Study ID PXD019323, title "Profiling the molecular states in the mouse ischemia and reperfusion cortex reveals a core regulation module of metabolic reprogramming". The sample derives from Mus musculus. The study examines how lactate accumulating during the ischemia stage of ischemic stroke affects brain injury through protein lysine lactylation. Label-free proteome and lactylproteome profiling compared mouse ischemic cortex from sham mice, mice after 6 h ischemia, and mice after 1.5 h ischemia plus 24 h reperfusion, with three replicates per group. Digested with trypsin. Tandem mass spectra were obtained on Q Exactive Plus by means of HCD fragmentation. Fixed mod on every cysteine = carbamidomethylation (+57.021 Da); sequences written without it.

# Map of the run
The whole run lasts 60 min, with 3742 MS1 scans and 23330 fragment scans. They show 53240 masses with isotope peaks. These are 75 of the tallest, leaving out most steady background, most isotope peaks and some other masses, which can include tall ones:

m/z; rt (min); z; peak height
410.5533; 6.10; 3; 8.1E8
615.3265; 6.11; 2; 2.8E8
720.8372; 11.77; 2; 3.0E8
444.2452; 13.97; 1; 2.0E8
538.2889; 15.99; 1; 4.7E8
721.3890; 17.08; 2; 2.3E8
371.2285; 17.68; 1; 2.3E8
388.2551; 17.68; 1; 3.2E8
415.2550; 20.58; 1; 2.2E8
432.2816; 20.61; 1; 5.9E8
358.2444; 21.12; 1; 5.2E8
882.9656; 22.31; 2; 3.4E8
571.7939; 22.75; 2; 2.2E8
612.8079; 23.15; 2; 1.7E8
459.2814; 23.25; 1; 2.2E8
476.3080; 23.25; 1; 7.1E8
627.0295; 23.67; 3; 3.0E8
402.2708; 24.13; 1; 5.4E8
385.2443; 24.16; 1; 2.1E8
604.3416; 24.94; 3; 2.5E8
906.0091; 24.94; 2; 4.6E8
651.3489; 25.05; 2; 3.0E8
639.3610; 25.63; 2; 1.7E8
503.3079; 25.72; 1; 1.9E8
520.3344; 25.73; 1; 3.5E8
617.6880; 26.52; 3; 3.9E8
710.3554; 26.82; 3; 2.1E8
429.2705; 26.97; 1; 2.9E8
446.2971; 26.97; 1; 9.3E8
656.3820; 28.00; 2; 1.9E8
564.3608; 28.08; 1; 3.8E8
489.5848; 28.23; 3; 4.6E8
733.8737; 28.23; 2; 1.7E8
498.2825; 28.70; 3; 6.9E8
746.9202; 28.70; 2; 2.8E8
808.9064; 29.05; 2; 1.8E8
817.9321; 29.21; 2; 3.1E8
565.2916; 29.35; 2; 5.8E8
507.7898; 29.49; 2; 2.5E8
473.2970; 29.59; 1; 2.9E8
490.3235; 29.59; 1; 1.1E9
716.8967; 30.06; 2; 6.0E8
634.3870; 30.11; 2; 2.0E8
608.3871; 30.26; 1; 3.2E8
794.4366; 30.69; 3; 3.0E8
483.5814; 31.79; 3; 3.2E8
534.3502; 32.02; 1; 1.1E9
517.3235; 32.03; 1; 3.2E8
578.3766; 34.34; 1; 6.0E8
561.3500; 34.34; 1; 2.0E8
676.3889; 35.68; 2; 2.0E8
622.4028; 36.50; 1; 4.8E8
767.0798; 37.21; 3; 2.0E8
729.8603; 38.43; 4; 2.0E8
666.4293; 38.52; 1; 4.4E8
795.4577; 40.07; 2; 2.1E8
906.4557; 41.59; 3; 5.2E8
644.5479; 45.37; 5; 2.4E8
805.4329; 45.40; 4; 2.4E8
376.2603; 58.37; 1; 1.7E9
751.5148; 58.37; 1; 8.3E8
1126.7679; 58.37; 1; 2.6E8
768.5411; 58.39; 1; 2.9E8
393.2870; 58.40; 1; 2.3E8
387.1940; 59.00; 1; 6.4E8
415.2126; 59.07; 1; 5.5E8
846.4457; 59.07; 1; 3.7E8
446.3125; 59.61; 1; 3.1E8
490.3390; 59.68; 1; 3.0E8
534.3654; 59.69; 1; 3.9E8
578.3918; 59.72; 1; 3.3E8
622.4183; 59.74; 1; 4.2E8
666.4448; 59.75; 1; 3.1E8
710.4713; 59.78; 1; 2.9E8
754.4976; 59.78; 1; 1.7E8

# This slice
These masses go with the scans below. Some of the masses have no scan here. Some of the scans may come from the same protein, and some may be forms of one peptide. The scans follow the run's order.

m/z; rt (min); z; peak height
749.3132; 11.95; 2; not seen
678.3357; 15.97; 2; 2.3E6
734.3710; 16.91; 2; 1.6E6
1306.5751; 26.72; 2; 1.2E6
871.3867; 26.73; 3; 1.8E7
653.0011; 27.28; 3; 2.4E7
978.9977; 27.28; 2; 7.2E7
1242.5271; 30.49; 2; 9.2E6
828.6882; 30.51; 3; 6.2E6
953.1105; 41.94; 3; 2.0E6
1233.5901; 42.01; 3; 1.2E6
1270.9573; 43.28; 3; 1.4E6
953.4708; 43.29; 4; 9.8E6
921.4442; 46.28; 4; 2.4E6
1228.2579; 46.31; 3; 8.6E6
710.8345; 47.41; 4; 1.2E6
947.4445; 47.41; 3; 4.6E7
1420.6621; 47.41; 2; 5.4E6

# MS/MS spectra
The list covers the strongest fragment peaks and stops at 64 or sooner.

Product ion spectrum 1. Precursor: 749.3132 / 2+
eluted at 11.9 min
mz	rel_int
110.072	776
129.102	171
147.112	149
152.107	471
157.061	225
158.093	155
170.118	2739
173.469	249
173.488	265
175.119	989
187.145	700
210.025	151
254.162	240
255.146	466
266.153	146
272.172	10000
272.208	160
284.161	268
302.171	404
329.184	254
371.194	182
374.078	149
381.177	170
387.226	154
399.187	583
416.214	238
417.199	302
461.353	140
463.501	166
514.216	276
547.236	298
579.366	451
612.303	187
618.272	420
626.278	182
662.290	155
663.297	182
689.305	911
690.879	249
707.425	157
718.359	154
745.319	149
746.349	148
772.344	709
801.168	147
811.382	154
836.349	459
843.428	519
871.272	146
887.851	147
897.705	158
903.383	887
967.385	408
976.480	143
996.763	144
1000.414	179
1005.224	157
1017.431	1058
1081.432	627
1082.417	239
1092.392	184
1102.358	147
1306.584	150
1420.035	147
Ion assignments: {"272.172": "y2", "1017.431": "y9-CH4SO", "175.119": "y1", "689.305": "y6", "903.383": "y8-CH4SO", "772.344": "y7-CH4SO", "1081.432": "y9", "399.187": "b3-H2O", "255.146": "y2-NH3", "836.349": "y7", "618.272": "y5", "967.385": "y8", "302.171": "internal SK[hydroxyisobutyryl]", "417.199": "b3", "547.236": "y4", "514.216": "b4-NH3", "284.161": "internal SK[hydroxyisobutyryl]-H2O", "329.184": "internal K[hydroxyisobutyryl]N", "254.162": "y2-H2O", "416.214": "internal SK[hydroxyisobutyryl]N", "158.093": "y1-NH3", "662.290": "b5", "745.319": "b6-CH4SO"}
Assignment: DSK[hydroxyisobutyryl]NMM[Oxidation]AACDPR - 0.90
Source protein: Tubulin beta-2A chain (Tubb2a, Q7TMM9) (or a close relative)

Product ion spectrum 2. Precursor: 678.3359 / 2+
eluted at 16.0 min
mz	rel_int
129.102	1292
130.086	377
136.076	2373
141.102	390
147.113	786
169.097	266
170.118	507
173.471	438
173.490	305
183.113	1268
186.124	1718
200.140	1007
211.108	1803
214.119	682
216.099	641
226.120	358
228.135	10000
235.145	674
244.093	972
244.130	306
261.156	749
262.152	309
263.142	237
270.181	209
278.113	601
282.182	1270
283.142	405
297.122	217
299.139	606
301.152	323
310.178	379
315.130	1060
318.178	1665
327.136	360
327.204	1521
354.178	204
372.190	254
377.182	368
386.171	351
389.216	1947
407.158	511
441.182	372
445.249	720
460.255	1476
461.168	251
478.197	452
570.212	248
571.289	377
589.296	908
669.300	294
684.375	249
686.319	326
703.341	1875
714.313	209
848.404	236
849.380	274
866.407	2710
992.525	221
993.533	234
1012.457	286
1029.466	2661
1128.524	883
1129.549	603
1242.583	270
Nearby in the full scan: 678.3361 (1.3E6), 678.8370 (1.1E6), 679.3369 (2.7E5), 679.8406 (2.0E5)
Ion assignments: {"228.135": "b2", "866.407": "y8", "1029.466": "y9", "136.076": "Y immonium", "389.216": "y4", "703.341": "y7", "211.108": "b2-NH3", "186.124": "internal NV-CO", "318.178": "y3", "327.204": "b3", "460.255": "y5", "129.102": "y1-H2O", "315.130": "internal NEA", "200.140": "a2", "244.093": "internal NE", "589.296": "y6", "147.113": "y1", "261.156": "y2", "214.119": "internal NV", "235.145": "internal VY-CO", "216.099": "internal NE-CO", "299.139": "internal YY-CO", "278.113": "internal YN", "407.158": "internal YNE", "478.197": "internal YNEA", "310.178": "b3-NH3", "130.086": "y1-NH3", "571.289": "y6-H2O", "377.182": "internal NVY", "327.136": "internal YY", "386.171": "internal NEAA", "686.319": "y7-NH3", "301.152": "y3-NH3", "244.130": "y2-NH3", "849.380": "y8-NH3", "1242.583": "y11", "372.190": "y4-NH3", "263.142": "internal VY", "297.122": "internal NEA-H2O"}
Assignment: INVYYNEAAGNK - 0.99
Source protein: Tubulin beta-2A chain (Tubb2a, Q7TMM9)

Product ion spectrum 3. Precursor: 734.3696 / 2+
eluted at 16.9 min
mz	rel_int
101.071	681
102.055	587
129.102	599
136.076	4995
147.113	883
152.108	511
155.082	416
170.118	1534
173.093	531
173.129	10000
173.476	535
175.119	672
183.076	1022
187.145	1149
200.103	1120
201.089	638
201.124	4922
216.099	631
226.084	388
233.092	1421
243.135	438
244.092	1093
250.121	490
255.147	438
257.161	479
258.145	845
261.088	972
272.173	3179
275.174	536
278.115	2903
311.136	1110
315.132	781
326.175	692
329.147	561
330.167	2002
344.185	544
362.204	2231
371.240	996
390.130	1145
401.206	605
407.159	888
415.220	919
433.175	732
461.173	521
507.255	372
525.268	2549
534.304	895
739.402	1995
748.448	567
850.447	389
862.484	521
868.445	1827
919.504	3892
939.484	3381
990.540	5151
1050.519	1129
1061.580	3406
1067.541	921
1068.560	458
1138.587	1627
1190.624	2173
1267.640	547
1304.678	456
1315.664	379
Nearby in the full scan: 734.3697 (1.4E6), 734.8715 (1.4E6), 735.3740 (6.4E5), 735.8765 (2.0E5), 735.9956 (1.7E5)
Ion assignments: {"990.540": "y8", "136.076": "Y immonium", "919.504": "y7", "1061.580": "y9", "272.173": "y2", "278.115": "b2", "1190.624": "y10", "390.130": "b3-NH3", "200.103": "internal AAG", "371.240": "y3", "261.088": "b2-NH3", "534.304": "y4", "407.159": "b3", "315.132": "internal NEA", "175.119": "y1", "102.055": "E immonium", "748.448": "y5", "329.147": "internal EAAG", "862.484": "y6", "461.173": "b4-NH3", "250.121": "a2", "1304.678": "y11", "255.147": "y2-NH3"}
Assignment: YNEAAGNK[hydroxyisobutyryl]YVPR - 0.90
Source protein: Tubulin beta-2A chain (Tubb2a, Q7TMM9)

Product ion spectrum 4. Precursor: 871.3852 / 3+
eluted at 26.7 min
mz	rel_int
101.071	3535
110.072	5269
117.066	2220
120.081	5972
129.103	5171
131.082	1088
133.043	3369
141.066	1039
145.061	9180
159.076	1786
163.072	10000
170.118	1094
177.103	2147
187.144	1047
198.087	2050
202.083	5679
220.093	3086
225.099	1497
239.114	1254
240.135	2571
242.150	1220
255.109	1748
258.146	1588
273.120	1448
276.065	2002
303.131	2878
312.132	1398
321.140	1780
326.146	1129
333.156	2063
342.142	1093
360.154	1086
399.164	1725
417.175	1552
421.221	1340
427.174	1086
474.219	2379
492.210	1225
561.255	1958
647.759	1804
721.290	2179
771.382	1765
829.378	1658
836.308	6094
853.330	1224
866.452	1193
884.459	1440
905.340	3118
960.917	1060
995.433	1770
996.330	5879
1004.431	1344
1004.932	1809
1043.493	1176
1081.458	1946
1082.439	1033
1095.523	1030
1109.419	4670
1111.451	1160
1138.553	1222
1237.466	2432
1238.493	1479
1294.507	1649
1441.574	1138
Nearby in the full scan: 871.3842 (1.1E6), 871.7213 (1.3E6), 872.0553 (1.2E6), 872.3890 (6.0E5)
Ion assignments: {"163.072": "y2", "145.061": "y2-H2O", "836.308": "b7", "120.081": "F immonium", "996.330": "b8", "202.083": "y3-H2O", "110.072": "H immonium", "1109.419": "b9", "101.071": "Q immonium", "133.043": "C(cam) immonium", "220.093": "y3", "303.131": "y4-H2O", "240.135": "b2-H2O", "1237.466": "b10", "474.219": "b4", "721.290": "b6", "333.156": "internal QGF", "276.065": "internal CD", "561.255": "b5", "1004.932": "b17^2+ isotope", "647.759": "b11^2+", "159.076": "internal GT", "321.140": "y4", "995.433": "b17-H2O^2+", "829.378": "y10", "1294.507": "b11", "258.146": "b2", "417.175": "y6-H2O", "225.099": "internal HS", "273.120": "internal GGGT", "1004.431": "b17^2+", "239.114": "internal TH", "492.210": "y7", "242.150": "internal LQ", "1043.493": "y12", "1441.574": "b12", "326.146": "internal THS", "131.082": "internal GT-CO", "360.154": "y5-H2O", "960.917": "b16^2+", "141.066": "internal GT-H2O"}
Assignment: KESESCDCLQGFQLTHSLGGGTGSG - 0.99
Source protein: Tubulin beta-2A chain (Tubb2a, Q7TMM9) (or a close relative)

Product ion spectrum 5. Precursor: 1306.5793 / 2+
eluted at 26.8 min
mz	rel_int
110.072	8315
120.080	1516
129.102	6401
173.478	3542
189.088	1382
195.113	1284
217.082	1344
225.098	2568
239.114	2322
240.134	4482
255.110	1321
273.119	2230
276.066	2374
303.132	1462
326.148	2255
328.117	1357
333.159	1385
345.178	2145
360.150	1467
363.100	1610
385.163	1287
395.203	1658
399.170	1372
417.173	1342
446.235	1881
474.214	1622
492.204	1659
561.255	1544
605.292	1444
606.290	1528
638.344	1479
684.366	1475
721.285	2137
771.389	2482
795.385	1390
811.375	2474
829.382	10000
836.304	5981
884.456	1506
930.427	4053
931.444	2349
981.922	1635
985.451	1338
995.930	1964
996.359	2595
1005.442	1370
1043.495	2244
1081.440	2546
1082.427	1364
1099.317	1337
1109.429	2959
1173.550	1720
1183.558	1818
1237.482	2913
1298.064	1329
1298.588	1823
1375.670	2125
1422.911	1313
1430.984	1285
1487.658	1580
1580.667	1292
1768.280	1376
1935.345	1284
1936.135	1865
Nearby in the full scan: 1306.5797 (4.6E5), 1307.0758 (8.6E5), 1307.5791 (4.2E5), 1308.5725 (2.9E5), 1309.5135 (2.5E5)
The same neutral mass as scan 4, at another charge and at about the same time. Recurring here: scan 4's b5, b6, b7, b9, b10, y7, y10 and y12.
Ion assignments: {"829.382": "y10", "110.072": "H immonium", "836.304": "b7", "240.134": "b2-H2O", "930.427": "y11", "1109.429": "b9", "1237.482": "b10", "996.359": "b8", "225.098": "internal HS", "811.375": "y10-H2O", "276.066": "internal CD", "239.114": "internal TH", "326.148": "internal THS", "1043.495": "y12", "273.119": "internal GGGT", "345.178": "b3", "721.285": "b6", "1375.670": "y15", "995.930": "b17-NH3^2+", "492.204": "y7", "395.203": "internal HSLG", "474.214": "b4", "363.100": "internal SCD", "561.255": "b5", "120.080": "F immonium", "360.150": "y5-H2O", "303.132": "y4-H2O", "605.292": "y8", "333.159": "internal QGF", "189.088": "internal ES-CO", "217.082": "internal ES", "417.173": "y6-H2O", "1298.064": "p-NH3^2+"}
Assignment: KESESCDCLQGFQLTHSLGGGTGSG - 0.99
Source protein: Tubulin beta-2A chain (Tubb2a, Q7TMM9) (or a close relative)

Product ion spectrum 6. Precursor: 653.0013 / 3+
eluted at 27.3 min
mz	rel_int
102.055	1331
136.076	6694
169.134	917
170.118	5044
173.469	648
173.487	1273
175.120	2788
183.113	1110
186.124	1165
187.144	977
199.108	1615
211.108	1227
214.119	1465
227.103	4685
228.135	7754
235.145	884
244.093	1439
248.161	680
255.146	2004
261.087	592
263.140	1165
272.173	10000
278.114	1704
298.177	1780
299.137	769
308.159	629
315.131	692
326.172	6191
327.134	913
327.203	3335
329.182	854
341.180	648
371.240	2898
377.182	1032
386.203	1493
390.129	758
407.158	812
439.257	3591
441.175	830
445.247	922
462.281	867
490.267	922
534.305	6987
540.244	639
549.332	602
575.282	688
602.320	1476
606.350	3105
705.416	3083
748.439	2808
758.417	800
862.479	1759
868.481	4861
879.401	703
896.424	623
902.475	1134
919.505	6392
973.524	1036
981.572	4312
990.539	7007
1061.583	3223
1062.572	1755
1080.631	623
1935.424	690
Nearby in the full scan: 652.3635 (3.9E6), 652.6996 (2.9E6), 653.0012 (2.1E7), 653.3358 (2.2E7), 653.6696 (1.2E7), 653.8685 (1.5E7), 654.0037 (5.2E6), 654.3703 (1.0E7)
Against scan 3, this peptide measures about 489.26 Da heavier. Shared peaks include that scan's y2, y3, y4, y5, y6, y7, y8 and y9. Shifted by that mass: scan 3's b3 to 896.424 (b7 here).
Ion assignments: {"272.173": "y2", "228.135": "b2", "990.539": "y8", "534.305": "y4", "136.076": "Y immonium", "919.505": "y7", "327.203": "b3", "1061.583": "y9", "371.240": "y3", "748.439": "y5", "175.120": "y1", "255.146": "y2-NH3", "862.479": "y6", "278.114": "internal YN", "386.203": "internal GNK[hydroxyisobutyryl]", "214.119": "internal NV", "244.093": "internal NE", "102.055": "E immonium", "211.108": "b2-NH3", "263.140": "internal VY", "186.124": "y3^2+", "902.475": "y7-NH3", "377.182": "internal NVY", "490.267": "b4", "327.134": "internal YY", "235.145": "internal VY-CO", "329.182": "internal NK[hydroxyisobutyryl]", "441.175": "internal YYN", "407.158": "internal YNE", "299.137": "internal YY-CO", "315.131": "internal NEA", "540.244": "internal NVYY", "896.424": "b7"}
Assignment: INVYYNEAAGNK[hydroxyisobutyryl]YVPR - 0.90
Source protein: Tubulin beta-2A chain (Tubb2a, Q7TMM9)

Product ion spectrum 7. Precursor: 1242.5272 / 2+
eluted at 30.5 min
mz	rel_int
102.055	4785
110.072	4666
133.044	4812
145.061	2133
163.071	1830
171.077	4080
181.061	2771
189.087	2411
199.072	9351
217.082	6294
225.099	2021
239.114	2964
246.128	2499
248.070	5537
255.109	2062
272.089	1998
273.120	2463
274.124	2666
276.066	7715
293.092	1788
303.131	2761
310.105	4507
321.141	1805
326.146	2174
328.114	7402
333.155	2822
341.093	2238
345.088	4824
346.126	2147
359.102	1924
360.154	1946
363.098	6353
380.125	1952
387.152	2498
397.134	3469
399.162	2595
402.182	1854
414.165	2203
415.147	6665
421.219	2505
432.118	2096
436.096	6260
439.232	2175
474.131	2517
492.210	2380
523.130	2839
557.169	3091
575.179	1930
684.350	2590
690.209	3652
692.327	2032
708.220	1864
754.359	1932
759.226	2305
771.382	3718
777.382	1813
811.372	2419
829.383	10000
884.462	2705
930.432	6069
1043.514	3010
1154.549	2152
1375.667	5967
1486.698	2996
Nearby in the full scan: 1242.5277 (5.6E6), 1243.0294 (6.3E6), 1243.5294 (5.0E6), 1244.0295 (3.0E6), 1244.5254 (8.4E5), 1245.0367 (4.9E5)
Against scan 4, the neutral mass is about 128.09 Da lighter. Recurring here: scan 4's y2, y4, y7, y10 and y12. Shifted by that mass: that scan's b4 to 346.126 (b3 here), b7 to 708.220 (b6 here).
Ion assignments: {"829.383": "y10", "199.072": "b2-H2O", "276.066": "internal CD", "328.114": "b3-H2O", "415.147": "b4-H2O", "363.098": "internal SCD", "217.082": "b2", "436.096": "internal CDC", "930.432": "y11", "1375.667": "y15", "248.070": "internal SC", "345.088": "internal SCD-H2O", "133.044": "C(cam) immonium", "102.055": "a1", "110.072": "H immonium", "690.209": "b6-H2O", "1043.514": "y12", "1486.698": "y16-NH3", "239.114": "internal TH", "523.130": "internal SCDC", "333.155": "internal QGF", "303.131": "y4-H2O", "274.124": "internal CL", "246.128": "internal CL-CO", "273.120": "internal GGGT", "811.372": "y10-H2O", "189.087": "a2", "492.210": "y7", "439.232": "internal LTHS", "326.146": "internal THS", "1154.549": "y13-NH3", "346.126": "b3", "145.061": "y2-H2O", "692.327": "y9", "225.099": "internal HS", "360.154": "y5-H2O", "575.179": "b5-H2O", "708.220": "b6", "402.182": "internal CLQ", "163.071": "y2", "321.141": "y4"}
Assignment: ESESCDCLQGFQLTHSLGGGTGSG - 0.90
Source protein: Tubulin beta-2A chain (Tubb2a, Q7TMM9) (or a close relative)

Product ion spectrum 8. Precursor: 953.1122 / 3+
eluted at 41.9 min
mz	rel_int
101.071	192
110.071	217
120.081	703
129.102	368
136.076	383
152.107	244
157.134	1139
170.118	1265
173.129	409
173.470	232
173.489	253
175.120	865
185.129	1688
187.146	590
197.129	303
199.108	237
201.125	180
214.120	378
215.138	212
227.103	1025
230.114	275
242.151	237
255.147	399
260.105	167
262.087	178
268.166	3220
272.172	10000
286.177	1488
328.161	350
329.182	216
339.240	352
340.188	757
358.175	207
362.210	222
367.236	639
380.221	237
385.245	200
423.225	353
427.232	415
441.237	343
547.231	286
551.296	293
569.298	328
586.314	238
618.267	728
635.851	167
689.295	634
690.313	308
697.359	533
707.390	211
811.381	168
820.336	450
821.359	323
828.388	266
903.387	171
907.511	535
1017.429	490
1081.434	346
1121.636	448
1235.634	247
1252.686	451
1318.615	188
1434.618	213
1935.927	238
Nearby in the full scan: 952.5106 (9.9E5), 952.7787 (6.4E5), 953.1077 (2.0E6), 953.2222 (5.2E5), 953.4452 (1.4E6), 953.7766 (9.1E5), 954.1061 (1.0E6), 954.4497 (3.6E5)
Ion assignments: {"272.172": "y2", "268.166": "b3-H2O", "185.129": "b2", "286.177": "b3", "157.134": "a2", "227.103": "internal PE", "175.120": "y1", "340.188": "internal PEL", "618.267": "y5", "120.081": "F immonium", "367.236": "b4-H2O", "187.146": "internal LT-CO", "1017.429": "y9-CH4SO", "173.129": "internal TV-CO", "255.147": "y2-NH3", "1081.434": "y9", "441.237": "internal PELT", "569.298": "internal PELTQ", "197.129": "internal VP", "547.231": "y4", "230.114": "internal TQ", "199.108": "internal PE-CO", "329.182": "internal K[hydroxyisobutyryl]N", "215.138": "internal LT", "358.175": "internal TQQ", "385.245": "b4", "101.071": "Q immonium", "201.125": "internal TV", "262.087": "internal NM[Oxidation]", "903.387": "y8-CH4SO", "260.105": "internal QM"}
Assignment: ALTVPELTQQMFDSK[hydroxyisobutyryl]NM[Oxidation]MAACDPR at M+1 - 0.35
Source protein: Tubulin beta-2A chain (Tubb2a, Q7TMM9) (or a close relative), if the peptide is right

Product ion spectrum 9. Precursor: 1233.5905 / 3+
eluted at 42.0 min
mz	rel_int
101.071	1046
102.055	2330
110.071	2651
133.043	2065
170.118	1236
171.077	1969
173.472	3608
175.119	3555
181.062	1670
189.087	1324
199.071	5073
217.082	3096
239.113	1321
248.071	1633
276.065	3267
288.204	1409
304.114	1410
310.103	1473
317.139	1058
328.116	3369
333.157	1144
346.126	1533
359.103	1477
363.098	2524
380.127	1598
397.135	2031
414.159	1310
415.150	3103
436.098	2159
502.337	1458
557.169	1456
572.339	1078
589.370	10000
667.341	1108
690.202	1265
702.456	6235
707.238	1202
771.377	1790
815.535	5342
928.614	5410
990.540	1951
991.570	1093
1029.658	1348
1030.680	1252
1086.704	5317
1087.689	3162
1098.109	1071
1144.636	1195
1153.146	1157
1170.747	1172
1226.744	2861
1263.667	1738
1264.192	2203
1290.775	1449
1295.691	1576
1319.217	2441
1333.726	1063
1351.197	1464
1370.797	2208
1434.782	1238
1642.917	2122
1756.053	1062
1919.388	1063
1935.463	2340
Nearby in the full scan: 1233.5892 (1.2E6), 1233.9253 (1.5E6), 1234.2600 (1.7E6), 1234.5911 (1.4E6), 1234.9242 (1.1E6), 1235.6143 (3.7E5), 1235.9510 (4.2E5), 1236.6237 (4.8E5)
Ion assignments: {"589.370": "y4", "702.456": "y5", "928.614": "y7", "815.535": "y6", "1086.704": "y9", "199.071": "b2-H2O", "175.119": "y1", "328.116": "b3-H2O", "276.065": "internal CD", "415.150": "b4-H2O", "217.082": "b2", "1226.744": "y11-CH4SO", "110.071": "H immonium", "363.098": "internal SCD", "102.055": "a1", "1370.797": "y13-CH4SO", "436.098": "internal CDC", "1642.917": "y17-CH4SO", "133.043": "C(cam) immonium", "248.071": "internal SC", "1295.691": "y25^2+", "346.126": "b3", "1351.197": "y26-NH3^2+", "502.337": "y3", "304.114": "internal SES", "288.204": "y2", "1029.658": "y8", "189.087": "a2", "239.113": "internal TH", "690.202": "b6-H2O", "1434.782": "y13", "333.157": "internal QGF", "572.339": "y4-NH3", "101.071": "Q immonium"}
Assignment: ESESCDCLQGFQLTHSLGGGTGSGM[Oxidation]GTLLISK[hydroxyisobutyryl]IR - 0.40
Source protein: Tubulin beta-2A chain (Tubb2a, Q7TMM9) (or a close relative), if the peptide is right

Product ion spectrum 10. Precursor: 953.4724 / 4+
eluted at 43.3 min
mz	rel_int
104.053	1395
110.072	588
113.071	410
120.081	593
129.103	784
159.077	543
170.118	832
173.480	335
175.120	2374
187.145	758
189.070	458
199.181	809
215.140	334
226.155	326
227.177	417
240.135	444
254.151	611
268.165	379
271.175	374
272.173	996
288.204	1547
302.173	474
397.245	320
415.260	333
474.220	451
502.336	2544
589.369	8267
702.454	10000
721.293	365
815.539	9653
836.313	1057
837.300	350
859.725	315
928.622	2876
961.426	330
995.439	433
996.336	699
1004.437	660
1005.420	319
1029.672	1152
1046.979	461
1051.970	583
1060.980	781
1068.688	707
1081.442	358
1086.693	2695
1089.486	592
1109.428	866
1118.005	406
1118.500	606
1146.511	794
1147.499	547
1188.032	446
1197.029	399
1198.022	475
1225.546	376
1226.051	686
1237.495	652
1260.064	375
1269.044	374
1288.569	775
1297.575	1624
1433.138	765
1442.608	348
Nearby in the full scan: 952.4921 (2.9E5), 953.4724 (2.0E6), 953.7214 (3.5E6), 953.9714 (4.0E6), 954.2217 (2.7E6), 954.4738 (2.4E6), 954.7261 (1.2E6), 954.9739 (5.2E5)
Relative to scan 5, the neutral mass is about 1198.72 Da heavier. The peaks in common include scan 5's b4, b7, b8, b9 and b10.
Ion assignments: {"702.454": "y5", "815.539": "y6", "589.369": "y4", "928.622": "y7", "1086.693": "y9", "502.336": "y3", "175.120": "y1", "1297.575": "b25^2+", "288.204": "y2", "104.053": "M immonium", "1029.672": "y8", "836.313": "b7", "1109.428": "b9", "199.181": "internal LL-CO", "1146.511": "b21^2+", "1060.980": "b18^2+", "1288.569": "b25-H2O^2+", "187.145": "internal LT-CO", "1068.688": "y9-H2O", "996.336": "b8", "1226.051": "b23^2+ isotope", "1004.437": "b17^2+", "1237.495": "b10", "1118.500": "b20^2+ isotope", "120.081": "F immonium", "1089.486": "b19^2+", "110.072": "H immonium", "1051.970": "b18-H2O^2+", "159.077": "internal GT", "302.173": "internal SK[hydroxyisobutyryl]", "189.070": "internal GM", "474.220": "b4", "1188.032": "b22-H2O^2+", "240.135": "b2-H2O", "995.439": "b17-H2O^2+", "227.177": "internal LL", "1118.005": "b20^2+", "1197.029": "b22^2+", "1225.546": "b23^2+", "1260.064": "b24-H2O^2+", "271.175": "y2-NH3", "215.140": "internal LT", "415.260": "internal ISK[hydroxyisobutyryl]", "397.245": "internal ISK[hydroxyisobutyryl]-H2O"}
Assignment: KESESCDCLQGFQLTHSLGGGTGSGMGTLLISK[hydroxyisobutyryl]IR - 0.90
Source protein: Tubulin beta-2A chain (Tubb2a, Q7TMM9) (or a close relative)

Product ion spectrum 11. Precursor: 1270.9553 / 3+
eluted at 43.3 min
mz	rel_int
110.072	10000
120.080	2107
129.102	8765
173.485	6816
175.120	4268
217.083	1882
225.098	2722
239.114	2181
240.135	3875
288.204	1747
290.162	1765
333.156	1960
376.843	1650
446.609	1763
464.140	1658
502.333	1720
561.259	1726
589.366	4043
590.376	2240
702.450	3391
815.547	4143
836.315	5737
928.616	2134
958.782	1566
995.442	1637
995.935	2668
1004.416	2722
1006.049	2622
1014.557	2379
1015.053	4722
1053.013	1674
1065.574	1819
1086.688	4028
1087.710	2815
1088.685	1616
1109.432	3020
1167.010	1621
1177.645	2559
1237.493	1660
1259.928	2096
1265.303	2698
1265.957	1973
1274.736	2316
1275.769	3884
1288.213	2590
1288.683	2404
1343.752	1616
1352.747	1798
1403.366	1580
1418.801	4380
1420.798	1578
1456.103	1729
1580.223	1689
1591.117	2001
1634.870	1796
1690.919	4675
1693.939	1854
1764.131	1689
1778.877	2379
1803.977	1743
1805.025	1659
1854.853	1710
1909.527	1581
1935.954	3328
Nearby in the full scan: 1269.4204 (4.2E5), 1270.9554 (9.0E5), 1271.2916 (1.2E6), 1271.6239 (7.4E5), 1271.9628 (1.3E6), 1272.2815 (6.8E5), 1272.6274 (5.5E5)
Same neutral mass as scan 10, at another charge and at about the same time. Recurring here: scan 10's y1, y2, y3, y4, y5, y6, y7 and y9.
Ion assignments: {"110.072": "H immonium", "836.315": "b7", "1015.053": "y20^2+ isotope", "1690.919": "y17", "1418.801": "y13", "175.120": "y1", "815.547": "y6", "589.366": "y4", "1086.688": "y9", "240.135": "b2-H2O", "702.450": "y5", "1109.432": "b9", "225.098": "internal HS", "1004.416": "b17^2+", "995.935": "b17-NH3^2+", "1006.049": "y20-NH3^2+", "1014.557": "y20^2+", "1274.736": "y11", "239.114": "internal TH", "928.616": "y7", "120.080": "F immonium", "333.156": "internal QGF", "217.083": "internal ES", "288.204": "y2", "1803.977": "y18", "561.259": "b5", "502.333": "y3", "1237.493": "b10", "995.442": "b17-H2O^2+", "1343.752": "y12-H2O"}
Assignment: KESESCDCLQGFQLTHSLGGGTGSGMGTLLISK[hydroxyisobutyryl]IR - 0.90
Source protein: Tubulin beta-2A chain (Tubb2a, Q7TMM9) (or a close relative)

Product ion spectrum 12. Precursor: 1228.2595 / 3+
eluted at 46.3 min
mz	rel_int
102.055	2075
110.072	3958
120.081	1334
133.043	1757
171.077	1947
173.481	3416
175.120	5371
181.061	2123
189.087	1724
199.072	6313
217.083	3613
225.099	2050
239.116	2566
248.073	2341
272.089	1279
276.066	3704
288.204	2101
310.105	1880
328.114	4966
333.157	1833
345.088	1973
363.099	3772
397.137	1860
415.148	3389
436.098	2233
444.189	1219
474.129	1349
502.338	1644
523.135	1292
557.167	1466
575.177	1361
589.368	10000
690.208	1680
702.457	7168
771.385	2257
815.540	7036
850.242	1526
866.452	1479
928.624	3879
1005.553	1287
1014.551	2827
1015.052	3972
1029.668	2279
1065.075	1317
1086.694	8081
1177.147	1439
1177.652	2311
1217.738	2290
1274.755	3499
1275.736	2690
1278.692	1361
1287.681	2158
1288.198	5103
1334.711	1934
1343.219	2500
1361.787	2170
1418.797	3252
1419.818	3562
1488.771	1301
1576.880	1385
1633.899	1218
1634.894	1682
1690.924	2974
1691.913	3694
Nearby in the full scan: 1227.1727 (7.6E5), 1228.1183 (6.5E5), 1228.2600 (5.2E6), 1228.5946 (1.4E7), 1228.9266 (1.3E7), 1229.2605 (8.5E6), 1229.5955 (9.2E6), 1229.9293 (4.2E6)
Against scan 11, the neutral mass is about 128.09 Da lighter. The peaks in common include scan 11's y5, y6, y7, y9, y11, y13, y17 and y20^2+.
Ion assignments: {"589.368": "y4", "1086.694": "y9", "702.457": "y5", "815.540": "y6", "199.072": "b2-H2O", "175.120": "y1", "328.114": "b3-H2O", "1015.052": "y20^2+ isotope", "110.072": "H immonium", "928.624": "y7", "363.099": "internal SCD", "276.066": "internal CD", "217.083": "b2", "1274.755": "y11", "415.148": "b4-H2O", "1418.797": "y13", "1690.924": "y17", "1014.551": "y20^2+", "239.116": "internal TH", "1343.219": "y26-NH3^2+", "248.073": "internal SC", "1177.652": "y23-NH3^2+ isotope", "1217.738": "y10", "1029.668": "y8", "436.098": "internal CDC", "1361.787": "y12", "1287.681": "y25^2+", "288.204": "y2", "102.055": "a1", "225.099": "internal HS", "345.088": "internal SCD-H2O", "333.157": "internal QGF", "133.043": "C(cam) immonium", "189.087": "a2", "1634.894": "y16 isotope", "690.208": "b6-H2O", "502.338": "y3", "850.242": "b7-H2O", "1177.147": "y23-NH3^2+", "1576.880": "y15", "575.177": "b5-H2O", "1278.692": "y25-H2O^2+", "120.081": "F immonium", "1065.075": "y21^2+", "1005.553": "y20-H2O^2+", "1633.899": "y16"}
Assignment: ESESCDCLQGFQLTHSLGGGTGSGMGTLLISK[hydroxyisobutyryl]IR - 0.90
Source protein: Tubulin beta-2A chain (Tubb2a, Q7TMM9) (or a close relative)

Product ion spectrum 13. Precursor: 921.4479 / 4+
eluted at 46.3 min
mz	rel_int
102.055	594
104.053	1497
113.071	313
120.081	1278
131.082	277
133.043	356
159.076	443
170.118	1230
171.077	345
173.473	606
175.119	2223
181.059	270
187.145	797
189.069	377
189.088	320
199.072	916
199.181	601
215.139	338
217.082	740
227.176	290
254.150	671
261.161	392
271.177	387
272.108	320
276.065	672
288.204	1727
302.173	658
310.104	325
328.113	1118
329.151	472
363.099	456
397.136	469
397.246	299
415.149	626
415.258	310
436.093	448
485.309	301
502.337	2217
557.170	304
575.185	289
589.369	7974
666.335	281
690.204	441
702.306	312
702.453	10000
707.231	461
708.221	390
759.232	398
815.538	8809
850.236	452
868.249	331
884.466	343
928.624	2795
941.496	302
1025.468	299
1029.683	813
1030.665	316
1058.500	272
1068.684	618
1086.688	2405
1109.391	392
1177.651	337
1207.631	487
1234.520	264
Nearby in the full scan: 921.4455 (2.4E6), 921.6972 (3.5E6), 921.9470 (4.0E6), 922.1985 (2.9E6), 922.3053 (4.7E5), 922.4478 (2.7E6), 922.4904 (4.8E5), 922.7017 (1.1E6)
Ion assignments: {"702.453": "y5", "815.538": "y6", "589.369": "y4", "928.624": "y7", "1086.688": "y9", "175.119": "y1", "502.337": "y3", "288.204": "y2", "104.053": "M immonium", "120.081": "F immonium", "328.113": "b3-H2O", "199.072": "b2-H2O", "187.145": "internal LT-CO", "217.082": "b2", "276.065": "internal CD", "302.173": "internal SK[hydroxyisobutyryl]", "415.149": "b4-H2O", "1068.684": "y9-H2O", "199.181": "internal LL-CO", "102.055": "a1", "363.099": "internal SCD", "850.236": "b7-H2O", "159.076": "internal GT", "690.204": "b6-H2O", "1109.391": "b9", "708.221": "b6", "271.177": "y2-NH3", "189.069": "internal GM", "133.043": "C(cam) immonium", "215.139": "internal LT", "868.249": "b7", "189.088": "a2", "415.258": "internal ISK[hydroxyisobutyryl]", "485.309": "y3-NH3", "397.246": "internal ISK[hydroxyisobutyryl]-H2O", "227.176": "internal LL", "131.082": "internal GT-CO"}
Assignment: ESESCDCLQGFQLTHSLGGGTGSGMGTLLISK[hydroxyisobutyryl]IR - 0.40
Source protein: Tubulin beta-2A chain (Tubb2a, Q7TMM9) (or a close relative), if the peptide is right

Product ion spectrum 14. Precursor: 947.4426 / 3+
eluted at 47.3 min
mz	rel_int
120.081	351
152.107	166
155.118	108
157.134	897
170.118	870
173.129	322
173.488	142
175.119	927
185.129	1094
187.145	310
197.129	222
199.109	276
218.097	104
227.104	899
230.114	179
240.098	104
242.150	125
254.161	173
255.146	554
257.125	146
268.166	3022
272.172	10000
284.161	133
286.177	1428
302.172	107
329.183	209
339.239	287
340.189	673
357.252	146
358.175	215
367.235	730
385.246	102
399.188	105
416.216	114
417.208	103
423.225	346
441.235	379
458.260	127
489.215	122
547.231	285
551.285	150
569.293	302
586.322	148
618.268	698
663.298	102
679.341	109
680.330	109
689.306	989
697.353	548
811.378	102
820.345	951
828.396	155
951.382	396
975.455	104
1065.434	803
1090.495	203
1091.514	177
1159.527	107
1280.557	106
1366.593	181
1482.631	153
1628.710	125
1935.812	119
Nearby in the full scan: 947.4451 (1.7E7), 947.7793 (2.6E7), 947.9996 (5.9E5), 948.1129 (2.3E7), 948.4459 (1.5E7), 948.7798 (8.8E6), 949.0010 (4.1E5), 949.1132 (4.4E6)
Against scan 1, this peptide measures about 1342.69 Da heavier. Shared peaks include scan 1's y1, y2, y4, y5 and y6.
Ion assignments: {"272.172": "y2", "268.166": "b3-H2O", "286.177": "b3", "185.129": "b2", "689.306": "y6", "820.345": "y7", "175.119": "y1", "227.104": "internal PE", "157.134": "a2", "1065.434": "y9", "367.235": "b4-H2O", "618.268": "y5", "340.189": "internal PEL", "255.146": "y2-NH3", "697.353": "internal PELTQQ", "951.382": "y8", "441.235": "internal PELT", "120.081": "F immonium", "569.293": "internal PELTQ", "547.231": "y4", "199.109": "internal PE-CO", "197.129": "internal VP", "358.175": "internal TQQ", "329.183": "internal K[hydroxyisobutyryl]N", "1366.593": "y11", "230.114": "internal TQ", "254.161": "y2-H2O", "257.125": "internal QQ", "357.252": "a4", "284.161": "internal SK[hydroxyisobutyryl]-H2O", "489.215": "internal TQQM", "416.216": "internal SK[hydroxyisobutyryl]N", "302.172": "internal SK[hydroxyisobutyryl]", "385.246": "b4"}
Assignment: ALTVPELTQQMFDSK[hydroxyisobutyryl]NMMAACDPR - 0.80
Source protein: Tubulin beta-2A chain (Tubb2a, Q7TMM9) (or a close relative), if the peptide is right

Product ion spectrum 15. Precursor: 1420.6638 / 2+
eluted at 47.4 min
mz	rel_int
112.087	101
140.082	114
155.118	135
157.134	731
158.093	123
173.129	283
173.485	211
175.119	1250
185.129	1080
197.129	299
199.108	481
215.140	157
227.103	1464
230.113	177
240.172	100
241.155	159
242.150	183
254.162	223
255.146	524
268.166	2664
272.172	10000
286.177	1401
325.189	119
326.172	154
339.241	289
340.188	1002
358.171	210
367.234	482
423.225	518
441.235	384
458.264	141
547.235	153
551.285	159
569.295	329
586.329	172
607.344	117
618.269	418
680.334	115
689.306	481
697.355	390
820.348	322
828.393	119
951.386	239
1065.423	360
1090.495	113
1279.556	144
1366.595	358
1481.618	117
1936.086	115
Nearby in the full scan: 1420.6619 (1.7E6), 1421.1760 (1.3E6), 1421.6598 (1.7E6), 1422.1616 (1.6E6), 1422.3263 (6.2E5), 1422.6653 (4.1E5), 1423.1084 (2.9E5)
Relative to scan 1, this peptide measures about 1342.70 Da heavier. The peaks in common include scan 1's y1, y2, y4, y5 and y6.
Ion assignments: {"272.172": "y2", "268.166": "b3-H2O", "227.103": "internal PE", "286.177": "b3", "175.119": "y1", "185.129": "b2", "340.188": "internal PEL", "157.134": "a2", "255.146": "y2-NH3", "367.234": "b4-H2O", "689.306": "y6", "199.108": "internal PE-CO", "618.269": "y5", "697.355": "internal PELTQQ", "441.235": "internal PELT", "1065.423": "y9", "1366.595": "y11", "569.295": "internal PELTQ", "820.348": "y7", "197.129": "internal VP", "951.386": "y8", "254.162": "y2-H2O", "358.171": "internal TQQ", "230.113": "internal TQ", "215.140": "internal LT", "326.172": "internal VPE", "547.235": "y4", "1279.556": "y10", "158.093": "y1-NH3", "1481.618": "y12", "112.087": "R-NH3 immonium"}
Assignment: ALTVPELTQQMFDSK[hydroxyisobutyryl]NMMAACDPR - 0.90
Source protein: Tubulin beta-2A chain (Tubb2a, Q7TMM9) (or a close relative)

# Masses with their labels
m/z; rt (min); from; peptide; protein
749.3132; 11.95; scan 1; DSK[hydroxyisobutyryl]NMM[Oxidation]AACDPR; Tubb2a (or a close relative)
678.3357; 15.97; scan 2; INVYYNEAAGNK; Tubb2a
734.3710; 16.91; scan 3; YNEAAGNK[hydroxyisobutyryl]YVPR; Tubb2a
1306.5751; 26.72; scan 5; KESESCDCLQGFQLTHSLGGGTGSG; Tubb2a (or a close relative)
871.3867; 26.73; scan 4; KESESCDCLQGFQLTHSLGGGTGSG; Tubb2a (or a close relative)
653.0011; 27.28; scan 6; INVYYNEAAGNK[hydroxyisobutyryl]YVPR; Tubb2a
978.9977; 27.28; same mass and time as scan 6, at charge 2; INVYYNEAAGNK[hydroxyisobutyryl]YVPR; Tubb2a
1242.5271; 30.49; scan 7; ESESCDCLQGFQLTHSLGGGTGSG; Tubb2a (or a close relative)
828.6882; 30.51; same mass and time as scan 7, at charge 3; ESESCDCLQGFQLTHSLGGGTGSG; Tubb2a (or a close relative)
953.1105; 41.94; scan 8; ALTVPELTQQMFDSK[hydroxyisobutyryl]NM[Oxidation]MAACDPR at M+1 (only a guess); Tubb2a (or a close relative), if the peptide is right
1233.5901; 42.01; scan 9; ESESCDCLQGFQLTHSLGGGTGSGM[Oxidation]GTLLISK[hydroxyisobutyryl]IR (only a guess); Tubb2a (or a close relative), if the peptide is right
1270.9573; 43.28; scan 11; KESESCDCLQGFQLTHSLGGGTGSGMGTLLISK[hydroxyisobutyryl]IR; Tubb2a (or a close relative)
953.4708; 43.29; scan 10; KESESCDCLQGFQLTHSLGGGTGSGMGTLLISK[hydroxyisobutyryl]IR; Tubb2a (or a close relative)
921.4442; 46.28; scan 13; ESESCDCLQGFQLTHSLGGGTGSGMGTLLISK[hydroxyisobutyryl]IR (only a guess); Tubb2a (or a close relative), if the peptide is right
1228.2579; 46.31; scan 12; ESESCDCLQGFQLTHSLGGGTGSGMGTLLISK[hydroxyisobutyryl]IR; Tubb2a (or a close relative)
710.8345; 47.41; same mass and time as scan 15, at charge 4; ALTVPELTQQMFDSK[hydroxyisobutyryl]NMMAACDPR; Tubb2a (or a close relative)
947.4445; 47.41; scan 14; ALTVPELTQQMFDSK[hydroxyisobutyryl]NMMAACDPR (uncertain); Tubb2a (or a close relative), if the peptide is right
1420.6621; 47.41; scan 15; ALTVPELTQQMFDSK[hydroxyisobutyryl]NMMAACDPR; Tubb2a (or a close relative)

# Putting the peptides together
- Scans 1, 2, 3, 4, 5, 6, 7, 10, 11, 12 and 15: 9 peptides of Tubulin beta-2A chain (Tubb2a, Q7TMM9). These scans cover residues 47-62, 122-156 and 283-306 of its 445 residues. 6 of the peptides could also come from a close relative. Scans 8, 9, 13 and 14 may belong here too.